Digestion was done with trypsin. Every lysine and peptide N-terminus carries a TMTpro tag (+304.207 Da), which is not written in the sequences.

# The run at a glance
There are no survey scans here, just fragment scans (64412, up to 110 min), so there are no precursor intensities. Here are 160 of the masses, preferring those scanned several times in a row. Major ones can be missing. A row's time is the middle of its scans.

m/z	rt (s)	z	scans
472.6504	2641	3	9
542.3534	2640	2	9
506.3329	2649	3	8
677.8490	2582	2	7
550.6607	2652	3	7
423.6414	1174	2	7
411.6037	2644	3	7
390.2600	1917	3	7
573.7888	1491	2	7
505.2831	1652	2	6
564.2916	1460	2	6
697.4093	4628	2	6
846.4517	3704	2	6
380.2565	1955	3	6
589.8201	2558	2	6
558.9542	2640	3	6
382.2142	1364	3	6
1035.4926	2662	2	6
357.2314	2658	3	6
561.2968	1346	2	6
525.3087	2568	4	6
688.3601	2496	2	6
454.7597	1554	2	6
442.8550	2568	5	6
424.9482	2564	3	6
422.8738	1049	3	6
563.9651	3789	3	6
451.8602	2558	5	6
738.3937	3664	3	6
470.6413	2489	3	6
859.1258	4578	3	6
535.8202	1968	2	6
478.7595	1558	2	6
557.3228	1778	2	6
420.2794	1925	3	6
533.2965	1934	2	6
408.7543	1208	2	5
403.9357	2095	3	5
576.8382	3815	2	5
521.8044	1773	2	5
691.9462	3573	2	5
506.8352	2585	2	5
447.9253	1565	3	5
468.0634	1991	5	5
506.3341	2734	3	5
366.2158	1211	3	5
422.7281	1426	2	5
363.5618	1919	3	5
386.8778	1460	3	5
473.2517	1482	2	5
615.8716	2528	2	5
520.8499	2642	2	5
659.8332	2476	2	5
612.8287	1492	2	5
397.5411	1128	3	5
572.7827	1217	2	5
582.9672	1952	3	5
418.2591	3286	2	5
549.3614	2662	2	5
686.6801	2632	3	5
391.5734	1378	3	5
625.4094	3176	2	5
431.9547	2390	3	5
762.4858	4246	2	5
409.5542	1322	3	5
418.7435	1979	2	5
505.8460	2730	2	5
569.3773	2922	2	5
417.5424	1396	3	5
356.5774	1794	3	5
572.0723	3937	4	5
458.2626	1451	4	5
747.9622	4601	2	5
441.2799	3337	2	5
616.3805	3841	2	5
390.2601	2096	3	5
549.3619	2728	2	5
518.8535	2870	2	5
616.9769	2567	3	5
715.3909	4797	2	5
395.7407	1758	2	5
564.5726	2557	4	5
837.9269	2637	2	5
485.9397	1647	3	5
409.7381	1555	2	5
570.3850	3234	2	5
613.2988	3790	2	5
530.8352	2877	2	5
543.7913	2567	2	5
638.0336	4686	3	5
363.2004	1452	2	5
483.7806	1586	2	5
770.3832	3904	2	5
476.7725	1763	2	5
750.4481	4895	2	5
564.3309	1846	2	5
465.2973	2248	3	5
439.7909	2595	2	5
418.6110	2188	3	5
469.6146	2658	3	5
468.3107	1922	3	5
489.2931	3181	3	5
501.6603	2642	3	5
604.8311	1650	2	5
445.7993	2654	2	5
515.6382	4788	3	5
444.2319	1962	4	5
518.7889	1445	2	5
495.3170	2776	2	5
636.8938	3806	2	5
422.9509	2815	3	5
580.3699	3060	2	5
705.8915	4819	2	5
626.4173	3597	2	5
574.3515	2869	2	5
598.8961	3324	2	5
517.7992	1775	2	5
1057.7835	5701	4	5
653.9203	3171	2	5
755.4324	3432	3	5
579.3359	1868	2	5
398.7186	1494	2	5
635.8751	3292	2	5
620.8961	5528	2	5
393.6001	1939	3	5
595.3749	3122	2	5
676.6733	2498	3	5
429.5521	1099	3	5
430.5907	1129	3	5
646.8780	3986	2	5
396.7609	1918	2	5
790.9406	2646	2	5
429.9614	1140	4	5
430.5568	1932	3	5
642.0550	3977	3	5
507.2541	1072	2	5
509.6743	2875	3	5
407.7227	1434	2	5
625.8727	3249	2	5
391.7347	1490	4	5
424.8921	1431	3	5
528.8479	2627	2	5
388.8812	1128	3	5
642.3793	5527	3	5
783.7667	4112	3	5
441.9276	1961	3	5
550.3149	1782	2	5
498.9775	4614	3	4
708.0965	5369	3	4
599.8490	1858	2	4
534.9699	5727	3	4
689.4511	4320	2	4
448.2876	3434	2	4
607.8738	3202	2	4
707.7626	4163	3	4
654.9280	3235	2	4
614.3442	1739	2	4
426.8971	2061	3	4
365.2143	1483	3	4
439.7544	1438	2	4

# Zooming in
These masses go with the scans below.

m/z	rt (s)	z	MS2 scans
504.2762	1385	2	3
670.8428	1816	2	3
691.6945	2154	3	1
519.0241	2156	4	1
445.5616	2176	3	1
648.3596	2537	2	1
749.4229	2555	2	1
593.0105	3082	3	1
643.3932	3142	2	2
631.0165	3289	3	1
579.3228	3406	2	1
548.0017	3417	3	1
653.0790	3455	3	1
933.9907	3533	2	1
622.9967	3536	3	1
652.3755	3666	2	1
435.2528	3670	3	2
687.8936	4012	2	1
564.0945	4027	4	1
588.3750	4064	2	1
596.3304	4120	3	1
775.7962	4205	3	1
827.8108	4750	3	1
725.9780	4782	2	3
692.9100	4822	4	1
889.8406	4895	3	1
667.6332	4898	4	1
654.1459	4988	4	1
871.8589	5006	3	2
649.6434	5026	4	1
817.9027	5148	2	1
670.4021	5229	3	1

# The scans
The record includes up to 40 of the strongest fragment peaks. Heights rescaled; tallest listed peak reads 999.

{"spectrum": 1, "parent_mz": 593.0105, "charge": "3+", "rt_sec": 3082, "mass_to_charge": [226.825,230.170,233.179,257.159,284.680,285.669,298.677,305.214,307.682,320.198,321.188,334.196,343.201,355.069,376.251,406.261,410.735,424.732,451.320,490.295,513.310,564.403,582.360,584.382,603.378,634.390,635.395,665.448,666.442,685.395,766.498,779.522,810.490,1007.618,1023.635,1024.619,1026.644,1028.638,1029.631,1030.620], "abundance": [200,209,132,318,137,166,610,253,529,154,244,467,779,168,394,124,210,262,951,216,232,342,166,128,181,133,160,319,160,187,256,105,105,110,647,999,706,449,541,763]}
Call: AHTAYYTTLK (high)
Assignments:
451.320,y1
564.403,y2
665.448,y3
766.498,y4
376.251,b1
513.310,b2
257.159,b2++
307.682,b3++
685.395,b4
343.201,b4++
424.732,b5++
298.677,b3-H2O++
334.196,b4-H2O++
305.214,cleaved tag

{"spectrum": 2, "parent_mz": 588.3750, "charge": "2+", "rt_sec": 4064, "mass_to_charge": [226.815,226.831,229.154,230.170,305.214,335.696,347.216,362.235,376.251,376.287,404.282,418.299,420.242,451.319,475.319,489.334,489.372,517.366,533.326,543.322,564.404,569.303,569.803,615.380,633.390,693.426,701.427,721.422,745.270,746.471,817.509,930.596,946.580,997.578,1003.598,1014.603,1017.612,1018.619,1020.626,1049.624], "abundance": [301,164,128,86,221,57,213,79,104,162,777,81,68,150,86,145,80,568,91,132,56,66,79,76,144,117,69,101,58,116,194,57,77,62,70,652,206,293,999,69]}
Call: GLASIALAR (fairly high)
Assignments:
701.427,y7
362.235,b1
475.319,b2
633.390,b4
746.471,b5
817.509,b6
930.596,b7
615.380,b4-H2O
305.214,cleaved tag

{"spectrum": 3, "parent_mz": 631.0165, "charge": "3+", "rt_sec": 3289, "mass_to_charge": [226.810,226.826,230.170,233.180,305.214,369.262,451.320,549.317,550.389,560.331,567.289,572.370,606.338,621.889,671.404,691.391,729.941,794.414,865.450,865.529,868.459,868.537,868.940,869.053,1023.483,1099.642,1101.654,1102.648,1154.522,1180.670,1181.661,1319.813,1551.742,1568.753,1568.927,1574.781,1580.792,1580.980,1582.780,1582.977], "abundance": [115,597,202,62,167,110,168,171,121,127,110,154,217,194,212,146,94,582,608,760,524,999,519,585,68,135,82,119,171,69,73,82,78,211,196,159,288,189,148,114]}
Call: KMNDNLGFSTR (high)
Assignments:
567.289,y5
794.414,y7
1023.483,y9
1154.522,y10
369.262,b1++
549.317,b4++
606.338,b5++
691.391,b7++
305.214,cleaved tag

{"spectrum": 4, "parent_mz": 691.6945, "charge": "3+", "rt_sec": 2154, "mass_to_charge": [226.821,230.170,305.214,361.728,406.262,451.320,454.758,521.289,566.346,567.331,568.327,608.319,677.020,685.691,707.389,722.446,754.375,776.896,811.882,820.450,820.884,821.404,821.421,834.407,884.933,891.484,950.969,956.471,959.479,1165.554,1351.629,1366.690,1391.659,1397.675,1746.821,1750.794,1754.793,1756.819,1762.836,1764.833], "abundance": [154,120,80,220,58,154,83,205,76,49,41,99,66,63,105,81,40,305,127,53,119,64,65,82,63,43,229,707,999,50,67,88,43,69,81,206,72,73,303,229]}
Call: TDSVNTNEADRDK (high)
Assignments:
451.320,y1
566.346,y2
722.446,y3
361.728,y3++
454.758,y5++
1366.690,y9
776.896,y11++
834.407,y12++
406.262,b1
521.289,b2
608.319,b3
707.389,b4
1165.554,b8
1351.629,b10
754.375,b11++
811.882,b12++
820.450,y4-NH3
891.484,y5-NH3
685.691,p-H2O+++
305.214,cleaved tag

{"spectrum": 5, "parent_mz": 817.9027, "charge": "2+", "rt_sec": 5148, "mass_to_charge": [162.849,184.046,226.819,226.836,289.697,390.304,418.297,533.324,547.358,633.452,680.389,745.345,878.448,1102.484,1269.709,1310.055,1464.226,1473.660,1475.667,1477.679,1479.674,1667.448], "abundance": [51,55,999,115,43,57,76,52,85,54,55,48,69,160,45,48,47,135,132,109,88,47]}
Call: LDFMMQEFNR (medium)
Assignments:
1102.484,y8
418.297,b1
533.324,b2
680.389,b3
390.304,a1

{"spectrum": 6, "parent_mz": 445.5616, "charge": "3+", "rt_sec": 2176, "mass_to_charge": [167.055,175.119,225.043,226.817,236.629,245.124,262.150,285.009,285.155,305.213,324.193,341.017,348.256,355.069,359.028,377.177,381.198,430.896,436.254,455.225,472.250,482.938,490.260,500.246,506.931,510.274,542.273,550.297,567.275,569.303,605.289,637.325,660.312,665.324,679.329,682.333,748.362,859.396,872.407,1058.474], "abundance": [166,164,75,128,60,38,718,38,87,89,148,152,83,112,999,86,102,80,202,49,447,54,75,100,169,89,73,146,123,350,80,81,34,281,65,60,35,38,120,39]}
Call: MNDTPPAER (high)
Assignments:
175.119,y1
472.250,y4
236.629,y4++
569.303,y5
285.155,y5++
436.254,b1
550.297,b2
665.324,b3
455.225,y4-NH3
748.362,b4-H2O
637.325,a3
305.213,cleaved tag

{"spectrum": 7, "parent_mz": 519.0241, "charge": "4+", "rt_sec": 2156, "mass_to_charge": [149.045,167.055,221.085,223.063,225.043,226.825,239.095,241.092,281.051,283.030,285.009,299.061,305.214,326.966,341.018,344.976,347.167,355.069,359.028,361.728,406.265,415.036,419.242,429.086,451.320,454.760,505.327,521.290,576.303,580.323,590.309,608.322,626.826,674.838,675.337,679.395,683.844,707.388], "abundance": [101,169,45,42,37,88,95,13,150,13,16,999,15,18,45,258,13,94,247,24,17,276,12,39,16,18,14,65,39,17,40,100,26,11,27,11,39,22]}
Same neutral mass as scan 4, in a different charge state and at about the same time. Recurring here: that scan's b1, b2, b3, b4, y1, y3++ and y5++.
Call: TDSVNTNEADRDK (fairly high)
Assignments:
451.320,y1
361.728,y3++
419.242,y4++
454.760,y5++
576.303,y7++
626.826,y8++
683.844,y9++
406.265,b1
521.290,b2
608.322,b3
707.388,b4
674.838,y9-H2O++
675.337,y9-NH3++
590.309,b3-H2O
580.323,a3
679.395,a4
305.214,cleaved tag

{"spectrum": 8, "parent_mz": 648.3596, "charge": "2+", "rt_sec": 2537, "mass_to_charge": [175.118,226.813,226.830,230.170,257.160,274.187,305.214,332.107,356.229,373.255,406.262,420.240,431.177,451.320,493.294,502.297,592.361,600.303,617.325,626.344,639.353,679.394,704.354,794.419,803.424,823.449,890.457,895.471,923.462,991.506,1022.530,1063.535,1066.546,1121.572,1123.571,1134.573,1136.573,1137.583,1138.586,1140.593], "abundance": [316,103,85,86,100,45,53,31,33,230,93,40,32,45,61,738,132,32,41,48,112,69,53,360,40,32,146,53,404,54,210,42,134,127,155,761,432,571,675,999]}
Call: TSVSDEVVR (high)
Assignments:
175.118,y1
274.187,y2
373.255,y3
502.297,y4
617.325,y5
704.354,y6
803.424,y7
890.457,y8
406.262,b1
493.294,b2
592.361,b3
679.394,b4
794.419,b5
923.462,b6
1022.530,b7
257.160,y2-NH3
356.229,y3-NH3
600.303,y5-NH3
895.471,a6
639.353,p-H2O++
332.107,SDE internal
431.177,VSDE internal
305.214,cleaved tag

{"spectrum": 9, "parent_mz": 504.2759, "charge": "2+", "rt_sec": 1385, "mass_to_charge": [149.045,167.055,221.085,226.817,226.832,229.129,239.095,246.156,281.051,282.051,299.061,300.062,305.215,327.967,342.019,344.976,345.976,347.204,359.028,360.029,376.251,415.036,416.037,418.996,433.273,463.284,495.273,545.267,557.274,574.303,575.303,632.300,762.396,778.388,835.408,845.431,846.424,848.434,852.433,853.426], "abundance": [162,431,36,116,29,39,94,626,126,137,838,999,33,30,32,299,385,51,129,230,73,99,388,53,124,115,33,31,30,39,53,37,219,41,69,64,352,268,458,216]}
Call: ASPSDAR (very low)
Assignments:
246.156,y2
545.267,y5
632.300,y6
376.251,b1
463.284,b2
762.396,b5
229.129,y2-NH3
495.273,p-H2O++
305.215,cleaved tag

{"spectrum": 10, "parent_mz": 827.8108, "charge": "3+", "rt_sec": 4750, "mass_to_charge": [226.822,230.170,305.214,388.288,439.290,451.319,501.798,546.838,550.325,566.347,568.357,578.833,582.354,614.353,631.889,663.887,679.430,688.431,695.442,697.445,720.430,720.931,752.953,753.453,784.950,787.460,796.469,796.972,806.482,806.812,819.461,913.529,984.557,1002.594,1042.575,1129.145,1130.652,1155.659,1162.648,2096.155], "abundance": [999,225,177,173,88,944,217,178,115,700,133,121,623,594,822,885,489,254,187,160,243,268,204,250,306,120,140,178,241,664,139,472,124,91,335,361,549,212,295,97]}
Call: KGM(ox)ASGAVIESFLDK (high)
Assignments:
451.319,y1
566.347,y2
679.430,y3
913.529,y5
1042.575,y6
1155.659,y7
550.325,b5++
578.833,b6++
614.353,b7++
663.887,b8++
720.430,b9++
784.950,b10++
819.461,b11-H2O++
806.482,p-CH4SO+++
305.214,cleaved tag
720.931,b9++ isotope
806.812,p-CH4SO+++ isotope

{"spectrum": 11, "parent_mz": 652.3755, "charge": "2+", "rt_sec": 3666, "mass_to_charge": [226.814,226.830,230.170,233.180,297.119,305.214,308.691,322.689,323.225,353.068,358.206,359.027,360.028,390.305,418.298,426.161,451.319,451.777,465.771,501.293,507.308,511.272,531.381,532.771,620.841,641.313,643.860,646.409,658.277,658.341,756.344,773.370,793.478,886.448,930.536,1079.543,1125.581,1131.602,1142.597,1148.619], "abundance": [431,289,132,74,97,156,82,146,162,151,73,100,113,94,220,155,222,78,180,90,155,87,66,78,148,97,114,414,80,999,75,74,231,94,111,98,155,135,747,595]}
Call: LLDFHAQR (high)
Assignments:
511.272,y4
658.341,y5
773.370,y6
886.448,y7
418.298,b1
531.381,b2
646.409,b3
793.478,b4
930.536,b5
465.771,b5++
501.293,b6++
641.313,y5-NH3
756.344,y6-NH3
390.305,a1
643.860,p-NH3++
305.214,cleaved tag

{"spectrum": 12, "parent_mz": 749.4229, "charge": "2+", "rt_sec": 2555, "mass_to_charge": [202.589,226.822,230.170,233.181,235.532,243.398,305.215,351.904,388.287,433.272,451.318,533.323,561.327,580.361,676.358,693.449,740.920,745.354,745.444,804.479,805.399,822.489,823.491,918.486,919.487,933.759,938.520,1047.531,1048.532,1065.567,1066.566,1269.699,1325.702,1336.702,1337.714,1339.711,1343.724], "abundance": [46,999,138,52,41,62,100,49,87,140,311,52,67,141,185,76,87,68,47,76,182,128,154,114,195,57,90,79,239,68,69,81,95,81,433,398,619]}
Call: QQDEIEK (high)
Assignments:
451.318,y1
580.361,y2
693.449,y3
822.489,y4
1065.567,y6
433.272,b1
561.327,b2
676.358,b3
805.399,b4
918.486,b5
1047.531,b6
804.479,y4-H2O
1048.532,y6-NH3
740.920,p-NH3++
305.215,cleaved tag
1066.566,y6 isotope

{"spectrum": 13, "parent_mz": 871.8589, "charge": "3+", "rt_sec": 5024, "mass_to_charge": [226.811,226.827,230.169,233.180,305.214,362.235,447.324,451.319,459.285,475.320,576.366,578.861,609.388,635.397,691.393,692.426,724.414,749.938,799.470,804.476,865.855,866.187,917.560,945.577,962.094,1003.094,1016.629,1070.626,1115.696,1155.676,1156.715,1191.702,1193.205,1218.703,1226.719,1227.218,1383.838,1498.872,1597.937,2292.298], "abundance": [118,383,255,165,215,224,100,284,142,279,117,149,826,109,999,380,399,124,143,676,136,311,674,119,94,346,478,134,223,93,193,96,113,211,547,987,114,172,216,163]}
Call: GITDILVVDNLKDGTK (high)
Assignments:
451.319,y1
609.388,y3
724.414,y4
1156.715,y5
578.861,y5++
1383.838,y7
692.426,y7++
1498.872,y8
749.938,y8++
1597.937,y9
799.470,y9++
962.094,y12++
362.235,b1
475.320,b2
576.366,b3
691.393,b4
804.476,b5
917.560,b6
1016.629,b7
1115.696,b8
945.577,b12++
1003.094,b13++
447.324,a2
865.855,p-H2O+++
866.187,p-NH3+++
305.214,cleaved tag

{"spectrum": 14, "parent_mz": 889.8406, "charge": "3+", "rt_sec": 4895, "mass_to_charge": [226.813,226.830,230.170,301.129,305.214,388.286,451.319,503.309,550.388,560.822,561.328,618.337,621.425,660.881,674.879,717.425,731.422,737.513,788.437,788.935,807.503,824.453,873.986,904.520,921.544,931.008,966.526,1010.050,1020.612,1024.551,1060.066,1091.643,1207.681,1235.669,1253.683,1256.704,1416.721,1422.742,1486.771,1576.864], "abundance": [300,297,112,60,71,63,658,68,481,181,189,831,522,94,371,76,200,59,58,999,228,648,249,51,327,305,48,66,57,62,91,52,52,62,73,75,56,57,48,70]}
Call: KMHDDLIDAVNWAVK (high)
Assignments:
451.319,y1
550.388,y2
621.425,y3
807.503,y4
921.544,y5
1020.612,y6
1091.643,y7
737.513,b1
503.309,b3++
560.822,b4++
1235.669,b5
618.337,b5++
674.879,b6++
731.422,b7++
1576.864,b8
788.935,b8++
824.453,b9++
873.986,b10++
931.008,b11++
904.520,y5-NH3
301.129,NW internal
305.214,cleaved tag
561.328,b4++ isotope

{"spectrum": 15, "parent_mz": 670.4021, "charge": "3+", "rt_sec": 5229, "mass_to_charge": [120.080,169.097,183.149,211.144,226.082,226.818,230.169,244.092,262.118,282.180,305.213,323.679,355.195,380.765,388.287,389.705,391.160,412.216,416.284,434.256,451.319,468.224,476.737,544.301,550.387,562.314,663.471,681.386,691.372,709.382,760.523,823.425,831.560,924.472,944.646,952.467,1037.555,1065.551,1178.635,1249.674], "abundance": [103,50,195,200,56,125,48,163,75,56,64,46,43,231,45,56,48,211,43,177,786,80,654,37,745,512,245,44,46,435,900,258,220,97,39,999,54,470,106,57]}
Call: EQFNELIAPLVK (high)
Assignments:
451.319,y1
550.387,y2
663.471,y3
760.523,y4
380.765,y4++
831.560,y5
416.284,y5++
944.646,y6
434.256,b1
562.314,b2
709.382,b3
823.425,b4
952.467,b5
1065.551,b6
1178.635,b7
1249.674,b8
544.301,b2-H2O
691.372,b3-H2O
681.386,a3
924.472,a5
1037.555,a6
169.097,AP internal
183.149,PL-CO internal
211.144,PL internal
226.082,NE-H2O internal
244.092,NE internal
262.118,FN internal
282.180,IAP internal
391.160,FNE internal
120.080,F immonium
305.213,cleaved tag

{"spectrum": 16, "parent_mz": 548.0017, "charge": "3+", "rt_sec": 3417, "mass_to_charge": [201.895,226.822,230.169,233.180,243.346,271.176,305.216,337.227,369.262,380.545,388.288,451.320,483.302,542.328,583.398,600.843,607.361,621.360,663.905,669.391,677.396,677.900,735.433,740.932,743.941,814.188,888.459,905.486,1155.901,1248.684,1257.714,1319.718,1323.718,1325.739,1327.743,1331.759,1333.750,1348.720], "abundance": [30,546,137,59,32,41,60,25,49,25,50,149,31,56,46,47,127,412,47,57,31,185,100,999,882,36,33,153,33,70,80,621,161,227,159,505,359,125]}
Call: KNGGEFILR (fairly high)
Assignments:
677.396,y5
905.486,y8
369.262,b1++
483.302,b4++
621.360,b6++
677.900,b7++
271.176,y2-NH3
888.459,y8-NH3
669.391,b7-NH3++
542.328,p-NH3+++
305.216,cleaved tag

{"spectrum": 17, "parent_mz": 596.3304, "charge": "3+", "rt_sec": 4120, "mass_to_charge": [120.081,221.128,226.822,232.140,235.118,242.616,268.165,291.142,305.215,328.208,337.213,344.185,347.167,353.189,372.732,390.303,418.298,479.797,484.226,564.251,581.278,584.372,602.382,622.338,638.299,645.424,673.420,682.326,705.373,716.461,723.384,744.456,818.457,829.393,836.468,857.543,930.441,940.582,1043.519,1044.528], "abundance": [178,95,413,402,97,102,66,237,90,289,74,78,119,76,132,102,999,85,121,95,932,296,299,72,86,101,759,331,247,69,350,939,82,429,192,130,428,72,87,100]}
Call: LPSAALTFTPHDGR (high)
Assignments:
232.140,y2
347.167,y3
484.226,y4
242.616,y4++
581.278,y5
291.142,y5++
682.326,y6
829.393,y7
930.441,y8
1043.519,y9
418.298,b1
602.382,b3
673.420,b4
744.456,b5
857.543,b6
564.251,y5-NH3
584.372,b3-H2O
940.582,b7-H2O
390.303,a1
645.424,a4
716.461,a5
235.118,PH internal
120.081,F immonium
305.215,cleaved tag
1044.528,y9 isotope

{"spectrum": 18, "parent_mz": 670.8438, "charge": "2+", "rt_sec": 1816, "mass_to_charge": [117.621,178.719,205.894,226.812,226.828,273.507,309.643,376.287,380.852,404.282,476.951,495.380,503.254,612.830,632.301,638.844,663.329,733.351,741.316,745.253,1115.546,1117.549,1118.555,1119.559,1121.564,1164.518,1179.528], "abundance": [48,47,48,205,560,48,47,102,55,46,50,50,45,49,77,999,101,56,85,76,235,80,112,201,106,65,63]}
Call: VGM(ox)TEEQAR (fairly high)
Assignments:
503.254,y4
632.301,y5
733.351,y6
404.282,b1
376.287,a1
638.844,p-CH4SO++

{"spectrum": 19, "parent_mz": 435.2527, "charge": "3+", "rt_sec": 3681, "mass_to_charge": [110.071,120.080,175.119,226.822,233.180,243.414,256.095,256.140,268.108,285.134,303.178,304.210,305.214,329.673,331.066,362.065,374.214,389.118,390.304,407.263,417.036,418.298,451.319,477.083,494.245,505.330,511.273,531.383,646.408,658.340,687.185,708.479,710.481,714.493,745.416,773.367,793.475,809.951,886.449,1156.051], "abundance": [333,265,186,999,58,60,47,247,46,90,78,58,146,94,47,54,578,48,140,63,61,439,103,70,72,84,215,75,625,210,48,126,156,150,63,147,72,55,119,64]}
Same neutral mass as scan 11, in a different charge state and at about the same time. The peaks in common include scan 11's b1, b2, b3, b4, y4, y5, y6 and y7.
Call: LLDFHAQR (high)
Assignments:
175.119,y1
303.178,y2
374.214,y3
511.273,y4
256.140,y4++
658.340,y5
329.673,y5++
773.367,y6
886.449,y7
418.298,b1
531.383,b2
646.408,b3
793.475,b4
494.245,y4-NH3
390.304,a1
285.134,FH internal
110.071,H immonium
120.080,F immonium
305.214,cleaved tag

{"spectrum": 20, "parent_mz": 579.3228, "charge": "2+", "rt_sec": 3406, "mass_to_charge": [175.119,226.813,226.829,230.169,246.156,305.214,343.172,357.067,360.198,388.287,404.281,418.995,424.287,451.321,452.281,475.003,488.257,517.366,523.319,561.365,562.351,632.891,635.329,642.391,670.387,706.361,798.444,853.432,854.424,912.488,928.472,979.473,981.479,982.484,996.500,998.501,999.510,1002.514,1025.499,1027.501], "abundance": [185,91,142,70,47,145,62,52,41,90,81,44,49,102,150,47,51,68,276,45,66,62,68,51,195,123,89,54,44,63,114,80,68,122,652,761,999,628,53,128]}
Call: FAFQNAR (high)
Assignments:
175.119,y1
246.156,y2
360.198,y3
488.257,y4
635.329,y5
706.361,y6
452.281,b1
523.319,b2
670.387,b3
798.444,b4
912.488,b5
343.172,y3-NH3
424.287,a1
642.391,a3
305.214,cleaved tag

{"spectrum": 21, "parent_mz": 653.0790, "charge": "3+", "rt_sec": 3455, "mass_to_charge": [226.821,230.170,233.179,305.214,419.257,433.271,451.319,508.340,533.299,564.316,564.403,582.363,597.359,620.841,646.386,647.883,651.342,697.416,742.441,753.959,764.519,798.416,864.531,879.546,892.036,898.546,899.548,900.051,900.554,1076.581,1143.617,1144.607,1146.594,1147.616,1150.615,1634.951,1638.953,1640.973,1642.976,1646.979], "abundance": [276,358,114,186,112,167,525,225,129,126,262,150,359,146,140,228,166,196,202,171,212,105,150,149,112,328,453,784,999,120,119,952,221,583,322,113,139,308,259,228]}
Call: NNIKDTVIK (high)
Assignments:
451.319,y1
564.403,y2
764.519,y4
879.546,y5
419.257,b1
533.299,b2
646.386,b3
597.359,b5++
647.883,b6++
697.416,b7++
753.959,b8++
305.214,cleaved tag
Probably co-isolated: GAMSFGK, 2+, precursor 653.38. Ions: b2 433.271, y2 508.340, b3 564.316, b4 651.342, y4 742.441, b5 798.416

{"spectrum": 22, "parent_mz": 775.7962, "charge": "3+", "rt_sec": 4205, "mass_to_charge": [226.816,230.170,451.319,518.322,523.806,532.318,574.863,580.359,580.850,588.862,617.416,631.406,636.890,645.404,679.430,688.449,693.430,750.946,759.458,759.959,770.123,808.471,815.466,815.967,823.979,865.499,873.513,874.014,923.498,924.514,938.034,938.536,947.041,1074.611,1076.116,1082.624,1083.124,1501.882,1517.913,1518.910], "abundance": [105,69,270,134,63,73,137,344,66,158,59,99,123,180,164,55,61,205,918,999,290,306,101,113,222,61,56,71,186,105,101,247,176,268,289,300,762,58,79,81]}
Call: RRPYSVILLDEVEK (high)
Assignments:
451.319,y1
580.359,y2
679.430,y3
808.471,y4
923.498,y5
617.416,b2
532.318,b6++
588.862,b7++
645.404,b8++
1517.913,b10
759.458,b10++
823.979,b11++
873.513,b12++
938.034,b13++
523.806,b6-NH3++
636.890,b8-NH3++
693.430,b9-NH3++
750.946,b10-NH3++
815.466,b11-NH3++
770.123,p-NH3+++
759.959,b10++ isotope
815.967,b11-NH3++ isotope
874.014,b12++ isotope
1518.910,b10 isotope

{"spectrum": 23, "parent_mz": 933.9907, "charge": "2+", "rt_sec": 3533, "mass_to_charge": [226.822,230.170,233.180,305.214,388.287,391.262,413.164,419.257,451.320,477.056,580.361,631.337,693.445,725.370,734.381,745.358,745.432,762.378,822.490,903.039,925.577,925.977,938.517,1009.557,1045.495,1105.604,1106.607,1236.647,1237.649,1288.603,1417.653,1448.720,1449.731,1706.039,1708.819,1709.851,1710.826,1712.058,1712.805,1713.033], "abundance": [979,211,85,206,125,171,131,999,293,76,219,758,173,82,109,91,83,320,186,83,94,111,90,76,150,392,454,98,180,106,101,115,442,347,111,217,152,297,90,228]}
Call: NPDMPADELEK (high)
Assignments:
451.320,y1
580.361,y2
693.445,y3
822.490,y4
1105.604,y7
1236.647,y8
1448.720,y10
419.257,b1
631.337,b3
762.378,b4
1045.495,b7
745.358,b4-NH3
391.262,a1
734.381,a4
413.164,PADE internal
305.214,cleaved tag
1106.607,y7 isotope

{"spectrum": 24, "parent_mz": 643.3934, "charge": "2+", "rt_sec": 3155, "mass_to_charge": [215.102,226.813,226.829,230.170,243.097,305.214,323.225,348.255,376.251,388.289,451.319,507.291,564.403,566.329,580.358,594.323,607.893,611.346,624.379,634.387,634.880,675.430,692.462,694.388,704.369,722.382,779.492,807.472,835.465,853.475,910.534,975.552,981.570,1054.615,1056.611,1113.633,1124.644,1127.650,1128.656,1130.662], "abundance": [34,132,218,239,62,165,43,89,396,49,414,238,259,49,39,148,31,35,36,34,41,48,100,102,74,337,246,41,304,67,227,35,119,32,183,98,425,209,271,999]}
Call: AMSGALK (medium)
Assignments:
451.319,y1
564.403,y2
692.462,y4
779.492,y5
910.534,y6
376.251,b1
507.291,b2
594.323,b3
722.382,b5
835.465,b6
675.430,y4-NH3
704.369,b5-H2O
348.255,a1
566.329,a3
694.388,a5
807.472,a6
634.387,p-H2O++
634.880,p-NH3++
305.214,cleaved tag

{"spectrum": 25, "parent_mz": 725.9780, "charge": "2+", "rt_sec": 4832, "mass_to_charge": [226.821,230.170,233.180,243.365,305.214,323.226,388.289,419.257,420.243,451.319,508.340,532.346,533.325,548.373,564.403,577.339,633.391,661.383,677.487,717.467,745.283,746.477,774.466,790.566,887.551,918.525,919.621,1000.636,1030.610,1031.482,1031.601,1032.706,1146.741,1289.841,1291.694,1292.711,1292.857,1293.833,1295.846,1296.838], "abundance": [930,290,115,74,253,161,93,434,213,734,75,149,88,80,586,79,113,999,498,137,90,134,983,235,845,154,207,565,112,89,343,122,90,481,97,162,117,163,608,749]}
Call: NLEIILK (high)
Assignments:
451.319,y1
564.403,y2
677.487,y3
790.566,y4
919.621,y5
1032.706,y6
419.257,b1
532.346,b2
661.383,b3
774.466,b4
887.551,b5
1000.636,b6
508.340,y6-NH3++
633.391,a3
746.477,a4
717.467,p-NH3++
305.214,cleaved tag

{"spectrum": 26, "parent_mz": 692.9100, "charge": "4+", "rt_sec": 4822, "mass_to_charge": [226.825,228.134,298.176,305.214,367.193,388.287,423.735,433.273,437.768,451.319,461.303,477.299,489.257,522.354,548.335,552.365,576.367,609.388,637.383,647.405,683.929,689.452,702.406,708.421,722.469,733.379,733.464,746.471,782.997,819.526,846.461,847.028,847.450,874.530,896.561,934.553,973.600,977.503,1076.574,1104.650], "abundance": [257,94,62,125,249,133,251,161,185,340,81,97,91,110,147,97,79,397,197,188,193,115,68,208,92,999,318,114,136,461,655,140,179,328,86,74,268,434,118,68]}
Call: QGQDLMVQVVKDPLGTK (high)
Assignments:
451.319,y1
552.365,y2
609.388,y3
722.469,y4
819.526,y5
934.553,y6
683.929,y7++
733.464,y8++
782.997,y9++
847.028,y10++
896.561,y11++
433.273,b1
733.379,b4
846.461,b5
977.503,b6
1076.574,b7
228.134,VQ internal
548.335,KD internal
647.405,VKD internal
746.471,VVKD internal
305.214,cleaved tag

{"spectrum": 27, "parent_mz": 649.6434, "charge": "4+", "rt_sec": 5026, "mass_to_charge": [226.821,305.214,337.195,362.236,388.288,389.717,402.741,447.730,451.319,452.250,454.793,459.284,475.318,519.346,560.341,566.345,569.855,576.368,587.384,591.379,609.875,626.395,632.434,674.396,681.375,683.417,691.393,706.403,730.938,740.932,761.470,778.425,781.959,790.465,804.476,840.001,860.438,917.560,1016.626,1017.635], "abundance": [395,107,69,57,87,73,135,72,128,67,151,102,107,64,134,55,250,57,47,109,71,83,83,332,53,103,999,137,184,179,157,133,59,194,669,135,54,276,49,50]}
Compared with scan 13, this peptide measures about 18.01 Da lighter. Shared peaks include that scan's b1, b2, b3, b4, b5, b6, b7 and y1. Moved by the same mass, divided by the ion's charge: scan 13's y3 to 591.379, y4 to 706.403, y5++ to 569.855, y7++ to 683.417, y8++ to 740.932.
Call: GITDILVVDNLKDGT(-h2o)K (medium); else GITDILVVDNLKD(-h2o)GTK (very low)
Same sequence; the site is what is uncertain.
Assignments under the best match:
451.319,y1
591.379,y3
706.403,y4
569.855,y5++
626.395,y6++
683.417,y7++
740.932,y8++
790.465,y9++
840.001,y10++
560.341,y10+++
362.236,b1
475.318,b2
576.368,b3
691.393,b4
804.476,b5
917.560,b6
1016.626,b7
781.959,y9-NH3++
305.214,cleaved tag
1017.635,b7 isotope

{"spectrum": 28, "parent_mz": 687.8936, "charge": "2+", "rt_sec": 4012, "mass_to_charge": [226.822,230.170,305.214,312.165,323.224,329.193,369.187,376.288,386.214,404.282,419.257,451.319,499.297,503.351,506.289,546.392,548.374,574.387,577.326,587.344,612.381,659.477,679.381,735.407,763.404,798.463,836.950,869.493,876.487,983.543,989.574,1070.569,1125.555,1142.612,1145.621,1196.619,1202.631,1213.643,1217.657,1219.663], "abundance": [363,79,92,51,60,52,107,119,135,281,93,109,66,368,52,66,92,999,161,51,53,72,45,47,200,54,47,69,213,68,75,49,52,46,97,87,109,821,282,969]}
Call: SNAWLIGPGR (high)
Assignments:
329.193,y3
386.214,y4
499.297,y5
612.381,y6
798.463,y7
869.493,y8
983.543,y9
506.289,b2
577.326,b3
763.404,b4
876.487,b5
989.574,b6
312.165,y3-NH3
369.187,y4-NH3
735.407,a4
679.381,p-NH3++
305.214,cleaved tag

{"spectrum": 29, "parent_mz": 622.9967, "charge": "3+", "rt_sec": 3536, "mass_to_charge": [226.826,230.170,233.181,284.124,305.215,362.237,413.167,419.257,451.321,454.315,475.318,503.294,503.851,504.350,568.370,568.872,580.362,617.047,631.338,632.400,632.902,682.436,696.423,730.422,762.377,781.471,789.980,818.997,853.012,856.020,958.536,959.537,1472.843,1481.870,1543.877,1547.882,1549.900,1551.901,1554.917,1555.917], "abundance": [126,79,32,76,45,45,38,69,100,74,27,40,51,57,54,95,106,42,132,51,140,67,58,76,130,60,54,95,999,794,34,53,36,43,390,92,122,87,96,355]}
The same neutral mass as scan 23, at another charge and at about the same time. Recurring here: scan 23's b1, b3, b4, y1 and y2.
Call: NPDMPADELEK (fairly high)
Assignments:
451.321,y1
580.362,y2
419.257,b1
631.338,b3
762.377,b4
305.215,cleaved tag

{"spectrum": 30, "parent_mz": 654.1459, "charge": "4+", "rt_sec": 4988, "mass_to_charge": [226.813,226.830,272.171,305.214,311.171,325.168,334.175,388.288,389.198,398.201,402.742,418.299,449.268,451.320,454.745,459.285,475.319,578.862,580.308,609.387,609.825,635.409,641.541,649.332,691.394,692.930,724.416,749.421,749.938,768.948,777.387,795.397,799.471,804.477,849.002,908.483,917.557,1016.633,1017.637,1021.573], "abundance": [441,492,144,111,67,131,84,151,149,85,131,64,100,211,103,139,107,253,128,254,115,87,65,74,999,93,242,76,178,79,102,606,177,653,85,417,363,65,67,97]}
Same neutral mass as scan 13, at another charge. The peaks in common include scan 13's b6, b7, y1, y3, y4, y5++, y8++ and y9++.
Call: GITDILVVDNLKDGTK (high)
Assignments:
451.320,y1
609.387,y3
724.416,y4
578.862,y5++
635.409,y6++
749.938,y8++
799.471,y9++
849.002,y10++
475.319,b2
691.394,b4
804.477,b5
917.557,b6
1016.633,b7
305.214,cleaved tag
1017.637,b7 isotope

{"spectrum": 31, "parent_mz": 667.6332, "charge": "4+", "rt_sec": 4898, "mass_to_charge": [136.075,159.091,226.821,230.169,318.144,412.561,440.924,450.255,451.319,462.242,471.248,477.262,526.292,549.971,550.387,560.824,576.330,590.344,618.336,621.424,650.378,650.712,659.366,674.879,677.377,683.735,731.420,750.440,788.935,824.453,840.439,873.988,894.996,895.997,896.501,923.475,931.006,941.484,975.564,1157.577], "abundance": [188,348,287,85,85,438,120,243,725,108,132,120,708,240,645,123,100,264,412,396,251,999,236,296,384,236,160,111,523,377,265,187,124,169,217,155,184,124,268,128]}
Same neutral mass as scan 14, in a different charge state and at about the same time. The peaks in common include that scan's b7++, b8++, b9++, b10++, b11++, y1, y2 and y3.
Call: KMHDDLIDAVNWAVK (high)
Assignments:
451.319,y1
550.387,y2
621.424,y3
560.824,b4++
618.336,b5++
412.561,b5+++
674.879,b6++
450.255,b6+++
731.420,b7++
788.935,b8++
526.292,b8+++
824.453,b9++
549.971,b9+++
873.988,b10++
931.006,b11++
159.091,W immonium
Probably co-isolated: DGISYTFSIVPNALGKDDEVRK, 5+, precursor 668.18. Ions: b2 477.262, b3 590.344, b4 677.377, b5 840.439, b6 941.484

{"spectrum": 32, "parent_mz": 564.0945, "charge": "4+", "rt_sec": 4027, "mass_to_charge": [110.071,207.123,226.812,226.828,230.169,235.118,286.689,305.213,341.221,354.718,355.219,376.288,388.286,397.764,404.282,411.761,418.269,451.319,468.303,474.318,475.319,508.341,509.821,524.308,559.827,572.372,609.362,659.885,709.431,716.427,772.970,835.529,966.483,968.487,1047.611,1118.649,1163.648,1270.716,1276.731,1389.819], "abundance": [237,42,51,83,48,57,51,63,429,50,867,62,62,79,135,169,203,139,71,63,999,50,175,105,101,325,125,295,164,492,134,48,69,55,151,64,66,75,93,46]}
Call: VAPHILTVAPDLKDR (high)
Assignments:
835.529,y4
418.269,y4++
1047.611,y6
524.308,y6++
1118.649,y7
559.827,y7++
609.362,y8++
659.885,y9++
716.427,y10++
772.970,y11++
404.282,b1
475.319,b2
572.372,b3
709.431,b4
355.219,b4++
411.761,b5++
468.303,b6++
509.821,b7-H2O++
376.288,a1
207.123,PH-CO internal
235.118,PH internal
110.071,H immonium
305.213,cleaved tag

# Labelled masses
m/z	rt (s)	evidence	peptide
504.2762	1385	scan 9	ASPSDAR (only a guess)
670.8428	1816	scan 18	VGM(ox)TEEQAR
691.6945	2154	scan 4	TDSVNTNEADRDK
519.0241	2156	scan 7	TDSVNTNEADRDK
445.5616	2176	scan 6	MNDTPPAER
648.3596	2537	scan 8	TSVSDEVVR
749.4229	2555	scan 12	QQDEIEK
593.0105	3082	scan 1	AHTAYYTTLK
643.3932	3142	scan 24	AMSGALK (uncertain)
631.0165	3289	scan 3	KMNDNLGFSTR
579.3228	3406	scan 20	FAFQNAR
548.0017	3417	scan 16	KNGGEFILR
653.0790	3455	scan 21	NNIKDTVIK
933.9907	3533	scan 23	NPDMPADELEK
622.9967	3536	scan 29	NPDMPADELEK
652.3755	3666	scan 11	LLDFHAQR
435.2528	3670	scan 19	LLDFHAQR
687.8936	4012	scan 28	SNAWLIGPGR
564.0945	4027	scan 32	VAPHILTVAPDLKDR
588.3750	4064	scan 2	GLASIALAR
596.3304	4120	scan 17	LPSAALTFTPHDGR
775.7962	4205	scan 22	RRPYSVILLDEVEK
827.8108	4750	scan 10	KGM(ox)ASGAVIESFLDK
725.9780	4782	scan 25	NLEIILK
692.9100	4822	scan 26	QGQDLMVQVVKDPLGTK
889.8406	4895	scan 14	KMHDDLIDAVNWAVK
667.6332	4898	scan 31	KMHDDLIDAVNWAVK
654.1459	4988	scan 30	GITDILVVDNLKDGTK
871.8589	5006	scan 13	GITDILVVDNLKDGTK
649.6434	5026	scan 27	GITDILVVDNLKDGT(-h2o)K (site uncertain)
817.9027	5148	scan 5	LDFMMQEFNR (uncertain)
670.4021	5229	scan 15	EQFNELIAPLVK